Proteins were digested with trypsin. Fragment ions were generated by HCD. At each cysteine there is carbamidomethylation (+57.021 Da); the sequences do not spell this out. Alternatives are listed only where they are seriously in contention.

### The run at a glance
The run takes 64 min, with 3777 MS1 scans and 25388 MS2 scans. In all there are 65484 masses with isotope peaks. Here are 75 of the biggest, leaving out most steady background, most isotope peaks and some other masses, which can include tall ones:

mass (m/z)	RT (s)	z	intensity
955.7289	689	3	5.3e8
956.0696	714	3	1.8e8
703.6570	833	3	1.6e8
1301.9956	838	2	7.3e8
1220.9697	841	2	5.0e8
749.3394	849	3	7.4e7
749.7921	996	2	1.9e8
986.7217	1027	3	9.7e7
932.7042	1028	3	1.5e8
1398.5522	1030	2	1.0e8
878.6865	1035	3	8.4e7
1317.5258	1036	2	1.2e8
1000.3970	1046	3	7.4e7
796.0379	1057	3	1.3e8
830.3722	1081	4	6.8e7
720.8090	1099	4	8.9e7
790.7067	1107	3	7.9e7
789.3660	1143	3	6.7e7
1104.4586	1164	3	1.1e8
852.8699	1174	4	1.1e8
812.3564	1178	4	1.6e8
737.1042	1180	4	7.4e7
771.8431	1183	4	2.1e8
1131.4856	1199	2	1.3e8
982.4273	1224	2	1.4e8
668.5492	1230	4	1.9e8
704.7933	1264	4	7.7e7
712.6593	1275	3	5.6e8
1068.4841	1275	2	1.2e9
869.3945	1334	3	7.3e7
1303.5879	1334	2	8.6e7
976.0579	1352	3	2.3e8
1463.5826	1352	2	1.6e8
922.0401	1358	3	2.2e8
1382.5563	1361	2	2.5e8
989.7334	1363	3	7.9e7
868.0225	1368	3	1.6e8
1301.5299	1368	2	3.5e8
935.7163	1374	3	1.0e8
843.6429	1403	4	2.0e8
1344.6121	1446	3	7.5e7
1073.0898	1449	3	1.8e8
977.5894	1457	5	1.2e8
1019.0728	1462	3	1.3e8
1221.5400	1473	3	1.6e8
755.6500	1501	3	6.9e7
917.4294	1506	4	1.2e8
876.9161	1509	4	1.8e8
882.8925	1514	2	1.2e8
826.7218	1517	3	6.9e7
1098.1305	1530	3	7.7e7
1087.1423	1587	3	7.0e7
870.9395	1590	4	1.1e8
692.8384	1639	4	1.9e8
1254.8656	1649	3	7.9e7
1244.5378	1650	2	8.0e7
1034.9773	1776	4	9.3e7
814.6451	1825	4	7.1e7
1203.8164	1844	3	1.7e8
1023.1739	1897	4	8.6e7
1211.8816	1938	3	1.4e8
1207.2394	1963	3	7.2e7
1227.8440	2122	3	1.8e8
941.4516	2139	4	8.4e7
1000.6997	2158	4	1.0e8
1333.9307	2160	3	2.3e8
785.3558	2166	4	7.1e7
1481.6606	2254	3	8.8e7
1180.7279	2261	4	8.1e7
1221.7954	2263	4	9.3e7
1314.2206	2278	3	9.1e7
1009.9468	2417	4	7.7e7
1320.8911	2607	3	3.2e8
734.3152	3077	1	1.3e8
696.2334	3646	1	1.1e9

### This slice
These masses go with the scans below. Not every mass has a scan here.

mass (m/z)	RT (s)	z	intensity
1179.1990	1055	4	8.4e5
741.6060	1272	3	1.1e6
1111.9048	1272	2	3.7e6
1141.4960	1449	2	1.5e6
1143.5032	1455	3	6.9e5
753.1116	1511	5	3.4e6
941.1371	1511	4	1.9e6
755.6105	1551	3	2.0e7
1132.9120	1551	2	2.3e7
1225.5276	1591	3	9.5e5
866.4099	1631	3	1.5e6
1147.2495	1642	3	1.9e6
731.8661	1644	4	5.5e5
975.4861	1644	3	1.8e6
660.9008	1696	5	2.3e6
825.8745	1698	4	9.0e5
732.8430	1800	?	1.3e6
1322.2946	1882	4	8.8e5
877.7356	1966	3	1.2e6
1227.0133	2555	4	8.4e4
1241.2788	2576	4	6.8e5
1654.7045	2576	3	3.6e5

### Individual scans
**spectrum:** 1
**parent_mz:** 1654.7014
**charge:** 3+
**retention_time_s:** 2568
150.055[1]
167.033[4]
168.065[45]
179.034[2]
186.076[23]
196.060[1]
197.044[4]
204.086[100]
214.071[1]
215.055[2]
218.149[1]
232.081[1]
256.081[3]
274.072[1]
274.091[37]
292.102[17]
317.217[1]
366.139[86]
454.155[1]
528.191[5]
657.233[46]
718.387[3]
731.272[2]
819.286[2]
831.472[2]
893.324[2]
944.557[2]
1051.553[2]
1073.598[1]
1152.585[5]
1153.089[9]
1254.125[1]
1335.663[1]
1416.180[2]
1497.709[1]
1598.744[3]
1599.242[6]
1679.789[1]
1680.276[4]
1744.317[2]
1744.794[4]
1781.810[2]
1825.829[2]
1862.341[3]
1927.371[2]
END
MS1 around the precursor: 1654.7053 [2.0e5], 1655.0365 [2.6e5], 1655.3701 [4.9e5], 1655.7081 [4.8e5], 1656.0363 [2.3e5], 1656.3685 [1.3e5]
Peak identities:
y2: 218.149
y3: 317.217
y6: 718.387
y7: 831.472
y8: 944.557
y9: 1073.598
oxonium HexNAc-2H2O: 168.065
oxonium HexNAc-H2O: 186.076
oxonium HexNAc: 204.086
oxonium NeuAc-H2O: 274.091
oxonium NeuAc: 292.102
oxonium HexHexNAc: 366.139
oxonium Hex2HexNAc: 528.191
oxonium HexHexNAcNeuAc: 657.233
Y1 2+: 1152.585
Y2 2+: 1254.125
Y4 2+: 1416.180
Y1 2+ isotope: 1153.089
Putative peptide: VLSN(HexNAc5Hex6NeuAc3)NSDANLELINTWVAK (confidence 90%)

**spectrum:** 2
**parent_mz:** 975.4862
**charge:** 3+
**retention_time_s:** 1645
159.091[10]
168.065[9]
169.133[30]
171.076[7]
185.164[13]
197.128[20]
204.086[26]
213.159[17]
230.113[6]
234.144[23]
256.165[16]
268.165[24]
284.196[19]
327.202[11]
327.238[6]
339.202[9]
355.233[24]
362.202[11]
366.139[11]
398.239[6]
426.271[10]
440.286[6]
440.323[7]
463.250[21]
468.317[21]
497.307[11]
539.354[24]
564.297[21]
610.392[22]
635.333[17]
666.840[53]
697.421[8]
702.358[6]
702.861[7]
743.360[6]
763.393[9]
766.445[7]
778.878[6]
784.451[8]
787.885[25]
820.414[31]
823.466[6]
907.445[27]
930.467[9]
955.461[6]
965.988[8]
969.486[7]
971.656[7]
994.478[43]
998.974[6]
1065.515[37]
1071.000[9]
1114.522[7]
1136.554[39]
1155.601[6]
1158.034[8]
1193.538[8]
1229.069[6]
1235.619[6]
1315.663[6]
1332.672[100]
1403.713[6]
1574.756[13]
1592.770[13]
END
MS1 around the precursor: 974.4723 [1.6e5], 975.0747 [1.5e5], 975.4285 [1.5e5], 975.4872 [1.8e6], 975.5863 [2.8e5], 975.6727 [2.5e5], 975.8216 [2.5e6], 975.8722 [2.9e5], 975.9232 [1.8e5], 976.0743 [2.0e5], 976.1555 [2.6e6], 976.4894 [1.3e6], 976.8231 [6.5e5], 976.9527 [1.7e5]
Peak identities:
y2: 234.144
y3: 362.202
y4: 463.250
y5: 564.297
y6: 635.333
y7: 763.393
y8: 820.414
y9: 907.445
y10: 994.478
y11: 1065.515
y12: 1136.554
y13: 1235.619
y14: 1332.672
y14 2+: 666.840
y15: 1403.713
y15 2+: 702.358
y21 2+: 955.461
y22 2+: 998.974
y24 2+: 1071.000
y25 2+: 1114.522
y26 2+: 1158.034
y28 2+: 1229.069
b2: 213.159
b3: 284.196
b4: 355.233
b5: 468.317
b6: 539.354
b7: 610.392
b8: 697.421
b9: 784.451
b19: 1592.770
b9-H2O: 766.445
b10-H2O: 823.466
b14-H2O: 1155.601
b19-H2O: 1574.756
a2: 185.164
a4: 327.238
a5: 440.323
p-H2O 3+: 969.486
int PV-CO: 169.133
int PV: 197.128
int TQ: 230.113
int LAA: 256.165
int APV: 268.165
int AALA: 327.202
int APVA: 339.202
y15 2+ isotope: 702.861
Putative peptide: VLAALAASSGSSSASSSSAPVAASSGQATTQSK (confidence 99%)

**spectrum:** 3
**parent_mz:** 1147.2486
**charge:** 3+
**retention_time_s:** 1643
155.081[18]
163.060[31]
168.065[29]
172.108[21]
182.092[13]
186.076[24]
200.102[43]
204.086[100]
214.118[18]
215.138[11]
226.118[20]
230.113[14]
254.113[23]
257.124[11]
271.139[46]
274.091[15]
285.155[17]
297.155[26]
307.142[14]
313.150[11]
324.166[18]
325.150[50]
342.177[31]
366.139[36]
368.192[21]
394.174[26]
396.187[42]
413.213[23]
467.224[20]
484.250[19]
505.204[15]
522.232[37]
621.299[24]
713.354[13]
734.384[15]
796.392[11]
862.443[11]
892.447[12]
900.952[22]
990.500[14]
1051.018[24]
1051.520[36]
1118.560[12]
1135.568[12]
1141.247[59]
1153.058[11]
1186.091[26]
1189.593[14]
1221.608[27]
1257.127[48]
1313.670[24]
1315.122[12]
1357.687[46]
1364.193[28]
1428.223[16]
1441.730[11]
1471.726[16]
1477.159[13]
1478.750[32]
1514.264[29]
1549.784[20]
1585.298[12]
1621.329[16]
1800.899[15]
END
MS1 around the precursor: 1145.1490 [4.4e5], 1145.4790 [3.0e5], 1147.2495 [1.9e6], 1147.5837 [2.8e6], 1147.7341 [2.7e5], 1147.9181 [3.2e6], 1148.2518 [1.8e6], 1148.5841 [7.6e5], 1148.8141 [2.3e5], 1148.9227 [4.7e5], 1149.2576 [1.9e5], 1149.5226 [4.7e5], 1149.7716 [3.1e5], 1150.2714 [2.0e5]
Peak identities:
y2: 307.142
y3: 394.174
y4: 522.232
y5: 621.299
y6: 734.384
y7: 862.443
y8: 990.500
y9: 1118.560
y10: 1189.593
y12: 1357.687
y13: 1471.726
y16: 1800.899
y16 2+: 900.952
y22 2+: 1186.091
y23 2+: 1221.608
y24 2+: 1257.127
y25 2+: 1313.670
y26 2+: 1364.193
y27 2+: 1428.223
y28 2+: 1478.750
y29 2+: 1514.264
y30 2+: 1549.784
y31 2+: 1585.298
b2: 200.102
b3: 271.139
b4: 342.177
b5: 413.213
b6: 484.250
b8: 713.354
y4-NH3: 505.204
y16-NH3 2+: 892.447
b2-H2O: 182.092
b3-NH3: 254.113
b4-H2O: 324.166
b4-NH3: 325.150
b5-NH3: 396.187
b6-NH3: 467.224
b9-H2O: 796.392
a2: 172.108
p-H2O 3+: 1141.247
int AAA: 214.118
int TI: 215.138
int TQ: 230.113
int QQ: 257.124
int AAAA: 285.155
int PAAQ: 368.192
Putative peptide: QAAAAATQTIAASQNAAVSNKNPAAQQQLVQSCK (confidence 99%)

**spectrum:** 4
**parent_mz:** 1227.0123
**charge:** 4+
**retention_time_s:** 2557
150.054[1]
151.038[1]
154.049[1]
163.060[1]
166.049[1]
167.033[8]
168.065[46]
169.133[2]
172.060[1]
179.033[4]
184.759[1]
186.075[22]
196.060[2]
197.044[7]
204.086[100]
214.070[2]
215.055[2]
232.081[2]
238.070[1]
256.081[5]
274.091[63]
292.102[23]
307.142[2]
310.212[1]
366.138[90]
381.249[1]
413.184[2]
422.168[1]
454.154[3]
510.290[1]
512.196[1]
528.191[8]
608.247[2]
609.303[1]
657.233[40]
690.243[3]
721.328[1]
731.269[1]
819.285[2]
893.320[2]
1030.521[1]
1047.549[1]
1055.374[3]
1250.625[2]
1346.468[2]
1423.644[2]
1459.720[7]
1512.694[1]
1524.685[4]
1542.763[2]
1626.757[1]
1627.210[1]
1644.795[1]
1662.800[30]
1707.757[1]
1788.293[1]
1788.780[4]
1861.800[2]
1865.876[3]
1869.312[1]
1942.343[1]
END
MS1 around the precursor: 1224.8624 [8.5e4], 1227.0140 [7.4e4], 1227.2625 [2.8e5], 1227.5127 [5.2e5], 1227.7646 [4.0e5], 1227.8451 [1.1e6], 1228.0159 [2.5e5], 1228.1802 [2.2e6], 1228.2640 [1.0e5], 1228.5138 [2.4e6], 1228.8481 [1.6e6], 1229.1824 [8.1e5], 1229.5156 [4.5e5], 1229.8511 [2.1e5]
Peak identities: none made
Putative peptide: none found

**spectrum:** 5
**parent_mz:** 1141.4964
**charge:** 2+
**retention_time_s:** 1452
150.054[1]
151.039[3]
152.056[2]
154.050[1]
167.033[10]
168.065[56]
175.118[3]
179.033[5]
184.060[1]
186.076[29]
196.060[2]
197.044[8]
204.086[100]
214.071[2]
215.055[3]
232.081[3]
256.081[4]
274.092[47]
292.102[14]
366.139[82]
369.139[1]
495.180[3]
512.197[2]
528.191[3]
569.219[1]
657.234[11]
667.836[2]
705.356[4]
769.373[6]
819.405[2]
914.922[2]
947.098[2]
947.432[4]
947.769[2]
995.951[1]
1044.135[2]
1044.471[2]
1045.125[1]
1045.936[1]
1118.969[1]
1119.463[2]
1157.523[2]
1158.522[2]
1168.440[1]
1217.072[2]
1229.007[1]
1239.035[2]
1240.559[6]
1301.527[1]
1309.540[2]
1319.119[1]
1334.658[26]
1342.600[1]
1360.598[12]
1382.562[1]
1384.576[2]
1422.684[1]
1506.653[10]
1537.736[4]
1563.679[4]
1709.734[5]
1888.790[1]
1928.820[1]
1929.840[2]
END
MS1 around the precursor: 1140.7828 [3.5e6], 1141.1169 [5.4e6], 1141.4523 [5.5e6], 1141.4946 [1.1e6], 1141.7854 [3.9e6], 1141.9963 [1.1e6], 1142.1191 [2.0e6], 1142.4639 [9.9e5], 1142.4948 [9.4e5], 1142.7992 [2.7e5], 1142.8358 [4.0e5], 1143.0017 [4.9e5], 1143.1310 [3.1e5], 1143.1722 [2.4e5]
Peak identities: none made
Putative peptide: not identified

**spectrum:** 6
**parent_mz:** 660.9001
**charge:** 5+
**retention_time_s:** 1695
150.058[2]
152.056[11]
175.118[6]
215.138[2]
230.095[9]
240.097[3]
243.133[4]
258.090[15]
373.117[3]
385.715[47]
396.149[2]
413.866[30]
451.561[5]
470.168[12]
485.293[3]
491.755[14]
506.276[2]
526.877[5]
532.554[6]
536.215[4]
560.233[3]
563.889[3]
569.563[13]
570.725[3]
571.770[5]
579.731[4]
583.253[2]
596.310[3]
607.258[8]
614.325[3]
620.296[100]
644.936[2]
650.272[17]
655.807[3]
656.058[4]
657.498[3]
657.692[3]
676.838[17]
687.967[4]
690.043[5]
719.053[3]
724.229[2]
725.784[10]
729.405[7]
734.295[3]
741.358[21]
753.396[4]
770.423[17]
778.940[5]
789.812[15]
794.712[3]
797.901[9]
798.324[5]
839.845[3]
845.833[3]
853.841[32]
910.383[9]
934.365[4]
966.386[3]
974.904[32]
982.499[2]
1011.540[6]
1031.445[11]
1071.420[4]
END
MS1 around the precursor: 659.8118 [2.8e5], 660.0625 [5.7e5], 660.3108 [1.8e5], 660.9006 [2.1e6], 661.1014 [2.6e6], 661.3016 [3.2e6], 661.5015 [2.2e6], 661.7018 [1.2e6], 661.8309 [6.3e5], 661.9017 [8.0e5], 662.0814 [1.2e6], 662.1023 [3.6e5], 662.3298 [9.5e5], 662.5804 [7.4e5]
Peak identities:
y1: 175.118
y4: 485.293
y7: 770.423
y7 2+: 385.715
y9: 982.499
y9 2+: 491.755
y10 2+: 571.770
y11 2+: 620.296
y11 3+: 413.866
y12 2+: 676.838
y12 3+: 451.561
y13 2+: 741.358
y14 2+: 797.901
b5: 724.229
b7: 934.365
b8: 1071.420
b8 2+: 536.215
b9 2+: 579.731
b11 2+: 725.784
b12 2+: 789.812
b12 3+: 526.877
b13 2+: 853.841
b13 3+: 569.563
b14 2+: 910.383
b14 3+: 607.258
b15 2+: 974.904
b15 3+: 650.272
b16 2+: 1031.445
b16 3+: 687.967
y7-NH3: 753.396
b9-H2O 2+: 570.725
b15-NH3 2+: 966.386
p-NH3 5+: 657.498
int LE-CO: 215.138
int PC-CO: 230.095
int LE: 243.133
int PC: 258.090
int CPD: 373.117
int PCPD: 470.168
int PSTPGR: 596.310
Putative peptide: CSCCRPLHSYEQQLELPCPDPSTPGRR (confidence 99%)

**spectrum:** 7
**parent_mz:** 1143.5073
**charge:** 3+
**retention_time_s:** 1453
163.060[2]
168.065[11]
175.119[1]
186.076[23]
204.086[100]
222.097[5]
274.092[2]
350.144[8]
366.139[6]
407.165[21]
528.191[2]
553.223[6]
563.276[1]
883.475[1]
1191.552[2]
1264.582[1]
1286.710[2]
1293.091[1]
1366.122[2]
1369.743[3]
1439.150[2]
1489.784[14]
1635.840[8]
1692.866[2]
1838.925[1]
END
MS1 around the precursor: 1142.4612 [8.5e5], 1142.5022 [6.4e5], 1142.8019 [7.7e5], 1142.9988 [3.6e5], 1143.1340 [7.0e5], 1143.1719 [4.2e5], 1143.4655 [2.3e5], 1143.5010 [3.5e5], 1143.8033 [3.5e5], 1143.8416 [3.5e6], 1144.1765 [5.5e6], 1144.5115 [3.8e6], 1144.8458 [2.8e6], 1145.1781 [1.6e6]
Peak identities: none made
Putative peptide: not identified

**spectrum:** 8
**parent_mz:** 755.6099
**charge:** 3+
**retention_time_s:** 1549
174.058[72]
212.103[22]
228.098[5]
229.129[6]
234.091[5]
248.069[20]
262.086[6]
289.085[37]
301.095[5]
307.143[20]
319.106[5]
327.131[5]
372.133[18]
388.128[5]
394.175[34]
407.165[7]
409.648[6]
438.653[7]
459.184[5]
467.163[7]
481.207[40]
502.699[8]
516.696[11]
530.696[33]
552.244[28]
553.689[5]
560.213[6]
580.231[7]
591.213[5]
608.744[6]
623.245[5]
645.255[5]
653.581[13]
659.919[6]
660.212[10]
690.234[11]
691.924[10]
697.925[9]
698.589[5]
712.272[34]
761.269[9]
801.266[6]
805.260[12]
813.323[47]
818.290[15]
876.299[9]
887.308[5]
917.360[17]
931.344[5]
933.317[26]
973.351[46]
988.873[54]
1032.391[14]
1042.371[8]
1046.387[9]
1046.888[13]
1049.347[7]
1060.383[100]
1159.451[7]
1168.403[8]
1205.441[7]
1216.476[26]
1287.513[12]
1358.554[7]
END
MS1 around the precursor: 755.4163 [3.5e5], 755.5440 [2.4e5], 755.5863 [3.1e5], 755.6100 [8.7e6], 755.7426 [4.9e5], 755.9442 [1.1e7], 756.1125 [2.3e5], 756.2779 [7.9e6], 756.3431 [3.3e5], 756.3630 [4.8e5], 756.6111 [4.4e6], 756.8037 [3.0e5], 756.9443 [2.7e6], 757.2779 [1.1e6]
Peak identities:
y2: 307.143
y3: 394.175
y4: 481.207
y5: 552.244
y6: 712.272
y7: 813.323
y7 2+: 407.165
y8: 973.351
y9: 1060.383
y9 2+: 530.696
y10: 1159.451
y10 2+: 580.231
y11: 1216.476
y11 2+: 608.744
y12: 1287.513
y13: 1358.554
y18 2+: 988.873
y19 2+: 1046.387
y19 3+: 697.925
b1: 174.058
b2: 289.085
b5: 660.212
b9: 1049.347
b11: 1205.441
y9-H2O: 1042.371
y17-H2O 2+: 931.344
int PN: 212.103
int CT-CO: 234.091
int CS: 248.069
int CT: 262.086
int SCA-H2O: 301.095
int SCA: 319.106
int DPN: 327.131
int PNC: 372.133
int PNCSCA: 690.234
y19 2+ isotope: 1046.888
Putative peptide: (ac)-MDPNCSCAAGVSCTCASSCK (confidence 99%)

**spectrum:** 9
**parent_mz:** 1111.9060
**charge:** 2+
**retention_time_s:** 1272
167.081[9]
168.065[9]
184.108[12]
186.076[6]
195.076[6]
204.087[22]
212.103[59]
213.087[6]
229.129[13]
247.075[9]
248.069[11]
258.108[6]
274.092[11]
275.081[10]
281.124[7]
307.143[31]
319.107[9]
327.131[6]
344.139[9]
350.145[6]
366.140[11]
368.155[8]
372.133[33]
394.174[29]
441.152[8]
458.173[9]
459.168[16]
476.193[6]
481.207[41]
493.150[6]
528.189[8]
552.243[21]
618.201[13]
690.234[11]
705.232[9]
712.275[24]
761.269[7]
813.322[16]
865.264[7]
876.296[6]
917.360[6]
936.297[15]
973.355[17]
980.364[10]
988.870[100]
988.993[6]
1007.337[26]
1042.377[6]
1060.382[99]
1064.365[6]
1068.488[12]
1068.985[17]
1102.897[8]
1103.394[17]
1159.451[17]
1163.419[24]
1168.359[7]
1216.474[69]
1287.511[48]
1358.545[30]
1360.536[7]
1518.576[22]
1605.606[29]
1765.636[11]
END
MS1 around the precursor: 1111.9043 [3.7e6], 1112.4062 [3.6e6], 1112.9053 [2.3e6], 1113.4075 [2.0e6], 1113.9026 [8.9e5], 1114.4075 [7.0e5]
Relative to scan 8, the neutral mass is about 42.01 Da lighter. Shared peaks include scan 8's y7, y8, y9, y10, y11, y12, y13 and y18 2+. Shifted by that mass: that scan's b2 to 247.075, b5 to 618.201, b9 to 1007.337, b11 to 1163.419.
Peak identities:
y2: 307.143
y3: 394.174
y4: 481.207
y5: 552.243
y6: 712.275
y7: 813.322
y8: 973.355
y9: 1060.382
y10: 1159.451
y11: 1216.474
y12: 1287.511
y13: 1358.545
y14: 1518.576
y15: 1605.606
y16: 1765.636
y18 2+: 988.870
b2: 247.075
b4: 458.173
b5: 618.201
b6: 705.232
b7: 865.264
b8: 936.297
b9: 1007.337
b10: 1064.365
b11: 1163.419
y9-H2O: 1042.377
y18-NH3 2+: 980.364
p-H2O 2+: 1102.897
p-NH3 2+: 1103.394
int PN-CO: 184.108
int PN: 212.103
int DP: 213.087
int CS: 248.069
int NC: 275.081
int SCA: 319.107
int DPN: 327.131
int PNC: 372.133
int PNCS: 459.168
int CTCA: 493.150
int PNCSCA: 690.234
Putative peptide: MDPNCSCAAGVSCTCASSCK (confidence 99%)

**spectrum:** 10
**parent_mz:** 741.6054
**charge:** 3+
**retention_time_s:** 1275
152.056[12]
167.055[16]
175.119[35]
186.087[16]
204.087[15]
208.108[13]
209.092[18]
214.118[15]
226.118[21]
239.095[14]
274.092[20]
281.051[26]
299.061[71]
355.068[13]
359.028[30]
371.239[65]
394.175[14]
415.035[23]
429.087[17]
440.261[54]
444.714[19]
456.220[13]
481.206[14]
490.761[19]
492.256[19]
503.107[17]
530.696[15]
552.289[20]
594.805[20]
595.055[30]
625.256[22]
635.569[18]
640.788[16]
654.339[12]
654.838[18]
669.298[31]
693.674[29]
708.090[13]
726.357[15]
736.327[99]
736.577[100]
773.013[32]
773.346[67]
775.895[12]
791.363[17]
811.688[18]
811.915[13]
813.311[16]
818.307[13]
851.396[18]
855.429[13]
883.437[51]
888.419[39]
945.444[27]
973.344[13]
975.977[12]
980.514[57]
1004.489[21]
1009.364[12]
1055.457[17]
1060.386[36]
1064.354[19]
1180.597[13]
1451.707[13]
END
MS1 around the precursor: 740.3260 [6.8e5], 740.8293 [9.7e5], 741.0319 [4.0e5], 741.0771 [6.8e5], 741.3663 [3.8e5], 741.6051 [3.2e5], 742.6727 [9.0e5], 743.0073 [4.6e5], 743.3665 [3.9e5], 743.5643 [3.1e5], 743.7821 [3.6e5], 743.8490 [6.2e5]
Same neutral mass as scan 9, at another charge and at about the same time. Shared peaks include scan 9's b10, y3, y4, y7, y8 and y9.
Peak identities:
y3: 394.175
y4: 481.206
y7: 813.311
y8: 973.344
y9: 1060.386
y9 2+: 530.696
b10: 1064.354
Putative peptide: MDPNCSCAAGVSCTCASSCK (confidence 90%)

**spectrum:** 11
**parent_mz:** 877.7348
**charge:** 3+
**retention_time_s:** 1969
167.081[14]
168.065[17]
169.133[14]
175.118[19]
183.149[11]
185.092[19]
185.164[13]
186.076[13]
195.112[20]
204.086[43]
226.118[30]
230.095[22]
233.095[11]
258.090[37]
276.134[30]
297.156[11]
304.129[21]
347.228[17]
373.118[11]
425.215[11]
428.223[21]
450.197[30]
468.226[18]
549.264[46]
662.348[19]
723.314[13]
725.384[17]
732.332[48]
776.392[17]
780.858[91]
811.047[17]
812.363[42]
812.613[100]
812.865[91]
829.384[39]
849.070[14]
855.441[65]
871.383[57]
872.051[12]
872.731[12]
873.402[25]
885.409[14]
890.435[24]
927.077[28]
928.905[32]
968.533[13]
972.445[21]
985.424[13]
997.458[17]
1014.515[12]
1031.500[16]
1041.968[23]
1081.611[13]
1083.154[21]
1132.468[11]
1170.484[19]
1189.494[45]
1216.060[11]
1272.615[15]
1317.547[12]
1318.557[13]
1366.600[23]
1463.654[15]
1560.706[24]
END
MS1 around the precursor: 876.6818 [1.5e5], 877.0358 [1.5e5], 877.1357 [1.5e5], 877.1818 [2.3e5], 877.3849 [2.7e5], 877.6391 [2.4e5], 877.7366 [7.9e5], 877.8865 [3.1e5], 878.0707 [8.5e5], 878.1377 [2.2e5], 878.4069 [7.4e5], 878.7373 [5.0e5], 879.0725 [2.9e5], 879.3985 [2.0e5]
Peak identities:
y3: 347.228
y7: 725.384
y8: 885.409
y9: 972.445
y10: 1132.468
y11: 1189.494
y12: 1317.547
y13 2+: 723.314
y16 2+: 871.383
y18 2+: 985.424
y19 2+: 1041.968
b4: 450.197
b5: 549.264
b6: 662.348
b7: 776.392
b8: 890.435
b3-H2O: 304.129
b8-NH3: 873.402
p-NH3 3+: 872.051
int PQA: 297.156
int PQAQ: 425.215
y12 isotope: 1318.557
Putative peptide: SSFQVLNNPQAQQGCSCGSSFSIK (confidence 99%)

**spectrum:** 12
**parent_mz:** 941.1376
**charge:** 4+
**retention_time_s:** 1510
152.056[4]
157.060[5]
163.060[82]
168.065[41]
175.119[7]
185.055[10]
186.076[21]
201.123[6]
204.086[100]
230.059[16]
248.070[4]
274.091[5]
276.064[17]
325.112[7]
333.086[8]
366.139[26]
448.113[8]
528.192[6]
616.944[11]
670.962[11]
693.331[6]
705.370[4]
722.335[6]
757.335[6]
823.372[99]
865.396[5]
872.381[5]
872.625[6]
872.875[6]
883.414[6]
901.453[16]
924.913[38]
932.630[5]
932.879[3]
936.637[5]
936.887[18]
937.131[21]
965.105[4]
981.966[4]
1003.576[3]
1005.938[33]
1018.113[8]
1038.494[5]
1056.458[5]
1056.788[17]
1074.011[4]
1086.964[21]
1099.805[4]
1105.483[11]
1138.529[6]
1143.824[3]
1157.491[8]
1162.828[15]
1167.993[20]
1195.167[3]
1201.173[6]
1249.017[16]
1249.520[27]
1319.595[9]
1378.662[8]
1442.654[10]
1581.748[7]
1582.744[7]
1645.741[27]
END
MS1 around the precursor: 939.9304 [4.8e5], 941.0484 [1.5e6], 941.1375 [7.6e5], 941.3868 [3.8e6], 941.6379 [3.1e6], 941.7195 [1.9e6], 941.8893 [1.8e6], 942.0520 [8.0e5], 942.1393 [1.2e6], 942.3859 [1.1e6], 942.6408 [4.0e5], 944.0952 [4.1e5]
Peak identities:
y1: 175.119
y6: 705.370
y7: 865.396
y11: 1319.595
y15 2+: 901.453
y17 2+: 1038.494
y18 2+: 1074.011
y19 2+: 1138.529
y22 3+: 883.414
y25 3+: 1018.113
y26 3+: 1056.458
y27 3+: 1105.483
y28 3+: 1143.824
y29 3+: 1162.828
y30 3+: 1201.173
b2: 276.064
b3: 333.086
b4: 448.113
a2: 248.070
p-H2O 4+: 936.637
p-NH3 4+: 936.887
p-NH3 4+ isotope: 937.131
y26 3+ isotope: 1056.788
Putative peptide: CDGDFDCEDRTDEANCPTKRPEEVCGPTQFR (confidence 99%)

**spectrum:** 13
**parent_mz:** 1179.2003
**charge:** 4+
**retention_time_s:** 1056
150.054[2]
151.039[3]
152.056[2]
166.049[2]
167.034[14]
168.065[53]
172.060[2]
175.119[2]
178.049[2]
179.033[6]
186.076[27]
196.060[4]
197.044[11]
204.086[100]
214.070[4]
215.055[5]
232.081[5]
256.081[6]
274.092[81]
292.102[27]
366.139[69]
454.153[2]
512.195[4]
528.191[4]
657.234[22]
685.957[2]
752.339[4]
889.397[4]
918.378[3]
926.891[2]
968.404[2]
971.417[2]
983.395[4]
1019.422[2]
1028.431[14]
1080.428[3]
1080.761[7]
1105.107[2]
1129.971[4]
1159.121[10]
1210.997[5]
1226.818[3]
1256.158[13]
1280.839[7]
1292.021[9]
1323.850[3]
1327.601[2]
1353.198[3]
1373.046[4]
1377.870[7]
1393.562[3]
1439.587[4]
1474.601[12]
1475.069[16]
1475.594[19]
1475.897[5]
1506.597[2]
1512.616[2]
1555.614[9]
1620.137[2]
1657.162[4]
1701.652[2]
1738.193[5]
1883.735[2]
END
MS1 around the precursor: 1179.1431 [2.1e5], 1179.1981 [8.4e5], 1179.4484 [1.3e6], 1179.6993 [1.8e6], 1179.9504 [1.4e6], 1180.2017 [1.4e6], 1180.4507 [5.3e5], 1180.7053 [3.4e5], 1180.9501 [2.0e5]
Peak identities: none made
Putative peptide: unknown

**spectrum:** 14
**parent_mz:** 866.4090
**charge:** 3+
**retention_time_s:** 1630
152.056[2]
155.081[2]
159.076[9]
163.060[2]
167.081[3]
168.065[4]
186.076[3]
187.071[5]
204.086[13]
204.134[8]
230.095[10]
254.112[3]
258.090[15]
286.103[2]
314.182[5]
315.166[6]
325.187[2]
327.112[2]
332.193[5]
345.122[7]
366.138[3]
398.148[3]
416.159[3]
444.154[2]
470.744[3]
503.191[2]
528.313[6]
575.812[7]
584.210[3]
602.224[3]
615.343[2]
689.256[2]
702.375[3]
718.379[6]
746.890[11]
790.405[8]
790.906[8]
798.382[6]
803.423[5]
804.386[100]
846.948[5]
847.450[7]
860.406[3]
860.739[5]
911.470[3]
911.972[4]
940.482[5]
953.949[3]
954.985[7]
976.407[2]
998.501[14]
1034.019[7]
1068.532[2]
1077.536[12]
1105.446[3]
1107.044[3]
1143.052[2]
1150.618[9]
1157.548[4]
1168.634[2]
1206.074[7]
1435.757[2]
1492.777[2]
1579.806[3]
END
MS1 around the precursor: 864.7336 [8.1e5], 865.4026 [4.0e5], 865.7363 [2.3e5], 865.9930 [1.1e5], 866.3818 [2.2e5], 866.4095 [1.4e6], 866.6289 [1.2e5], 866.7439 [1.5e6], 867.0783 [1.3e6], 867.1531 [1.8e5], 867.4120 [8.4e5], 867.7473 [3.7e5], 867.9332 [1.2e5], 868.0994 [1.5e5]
Peak identities:
y2: 204.134
y3: 332.193
y5: 528.313
y6: 615.343
y7: 702.375
y8: 803.423
y9: 940.482
y9 2+: 470.744
y11: 1150.618
y11 2+: 575.812
y14: 1435.757
y14 2+: 718.379
y15: 1492.777
y15 2+: 746.890
y16: 1579.806
y16 2+: 790.405
y17 2+: 846.948
y18 2+: 911.470
y19 2+: 954.985
y20 2+: 998.501
y21 2+: 1034.019
y22 2+: 1077.536
y23 2+: 1157.548
y24 2+: 1206.074
y24 3+: 804.386
b2: 187.071
b4: 444.154
b6: 602.224
b7: 689.256
b11: 1105.446
y3-H2O: 314.182
y3-NH3: 315.166
y22-H2O 2+: 1068.532
b6-H2O: 584.210
a2: 159.076
a4: 416.159
p-H2O 3+: 860.406
p-NH3 3+: 860.739
int GP: 155.081
int PC-CO: 230.095
int PC: 258.090
int PVQ: 325.187
int PCS-H2O: 327.112
int PCS: 345.122
int PCSAS: 503.191
y16 2+ isotope: 790.906
y17 2+ isotope: 847.450
y18 2+ isotope: 911.972
Putative peptide: DAPCSASSELSGPSTPLHTSSPVQGK (confidence 99%)

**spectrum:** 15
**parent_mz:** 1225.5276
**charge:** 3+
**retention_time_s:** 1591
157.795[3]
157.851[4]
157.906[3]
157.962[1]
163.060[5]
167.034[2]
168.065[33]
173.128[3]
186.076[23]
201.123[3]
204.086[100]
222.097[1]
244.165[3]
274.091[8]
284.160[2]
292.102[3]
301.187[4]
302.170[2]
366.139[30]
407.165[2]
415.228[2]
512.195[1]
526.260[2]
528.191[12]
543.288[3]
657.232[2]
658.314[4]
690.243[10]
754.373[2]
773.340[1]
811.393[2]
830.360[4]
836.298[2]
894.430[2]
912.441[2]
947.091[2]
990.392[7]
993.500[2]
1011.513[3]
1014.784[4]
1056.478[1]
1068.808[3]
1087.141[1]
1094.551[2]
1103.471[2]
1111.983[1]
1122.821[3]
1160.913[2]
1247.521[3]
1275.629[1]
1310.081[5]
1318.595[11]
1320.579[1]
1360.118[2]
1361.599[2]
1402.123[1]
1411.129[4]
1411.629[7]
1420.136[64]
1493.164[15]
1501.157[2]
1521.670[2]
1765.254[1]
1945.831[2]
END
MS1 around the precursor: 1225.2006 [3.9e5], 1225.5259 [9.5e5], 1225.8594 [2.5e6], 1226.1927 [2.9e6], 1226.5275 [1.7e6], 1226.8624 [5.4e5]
Peak identities:
y2: 244.165
y3: 301.187
y4: 415.228
y5: 543.288
y6: 658.314
y7: 773.340
y8: 830.360
y9: 990.392
y10: 1103.471
y12: 1247.521
b2: 201.123
b3: 302.170
b7: 754.373
b8: 811.393
b9: 912.441
b10: 1011.513
b12: 1275.629
y5-NH3: 526.260
b3-H2O: 284.160
b9-H2O: 894.430
b10-H2O: 993.500
b11-H2O: 1094.551
a2: 173.128
oxonium HexNAc-2H2O: 168.065
oxonium HexNAc-H2O: 186.076
oxonium HexNAc: 204.086
oxonium HexHexNAc: 366.139
oxonium HexHexNAcFuc: 512.195
oxonium Hex2HexNAc: 528.191
Y1 3+: 947.091
Y2 3+: 1014.784
Y3 3+: 1068.808
Y4 3+: 1122.821
Y0 2+: 1318.595
Y1 2+: 1420.136
Y1+Fuc 2+: 1493.164
Y2 2+: 1521.670
Putative peptide: TVTISDHGTVTYNGSICGDDQNGPK with an N-glycan of about 1038 Da, composition not settled (confidence 90%)

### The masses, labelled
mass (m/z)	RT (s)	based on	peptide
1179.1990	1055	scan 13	unlabelled
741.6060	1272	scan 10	MDPNCSCAAGVSCTCASSCK
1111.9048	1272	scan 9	MDPNCSCAAGVSCTCASSCK
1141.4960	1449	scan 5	unlabelled
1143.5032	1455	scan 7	unlabelled
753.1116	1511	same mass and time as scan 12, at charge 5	CDGDFDCEDRTDEANCPTKRPEEVCGPTQFR
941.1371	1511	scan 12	CDGDFDCEDRTDEANCPTKRPEEVCGPTQFR
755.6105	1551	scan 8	(ac)-MDPNCSCAAGVSCTCASSCK
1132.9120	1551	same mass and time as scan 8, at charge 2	(ac)-MDPNCSCAAGVSCTCASSCK
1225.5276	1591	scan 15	TVTISDHGTVTYNGSICGDDQNGPK plus an N-glycan near 1038 Da; its composition is open
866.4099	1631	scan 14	DAPCSASSELSGPSTPLHTSSPVQGK
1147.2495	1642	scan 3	QAAAAATQTIAASQNAAVSNKNPAAQQQLVQSCK
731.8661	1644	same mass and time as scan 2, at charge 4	VLAALAASSGSSSASSSSAPVAASSGQATTQSK
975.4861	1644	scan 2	VLAALAASSGSSSASSSSAPVAASSGQATTQSK
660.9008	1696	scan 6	CSCCRPLHSYEQQLELPCPDPSTPGRR
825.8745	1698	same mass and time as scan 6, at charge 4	CSCCRPLHSYEQQLELPCPDPSTPGRR
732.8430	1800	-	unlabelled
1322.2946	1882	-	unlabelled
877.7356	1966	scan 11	SSFQVLNNPQAQQGCSCGSSFSIK
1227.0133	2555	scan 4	unlabelled
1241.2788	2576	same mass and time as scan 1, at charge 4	VLSN(HexNAc5Hex6NeuAc3)NSDANLELINTWVAK
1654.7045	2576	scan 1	VLSN(HexNAc5Hex6NeuAc3)NSDANLELINTWVAK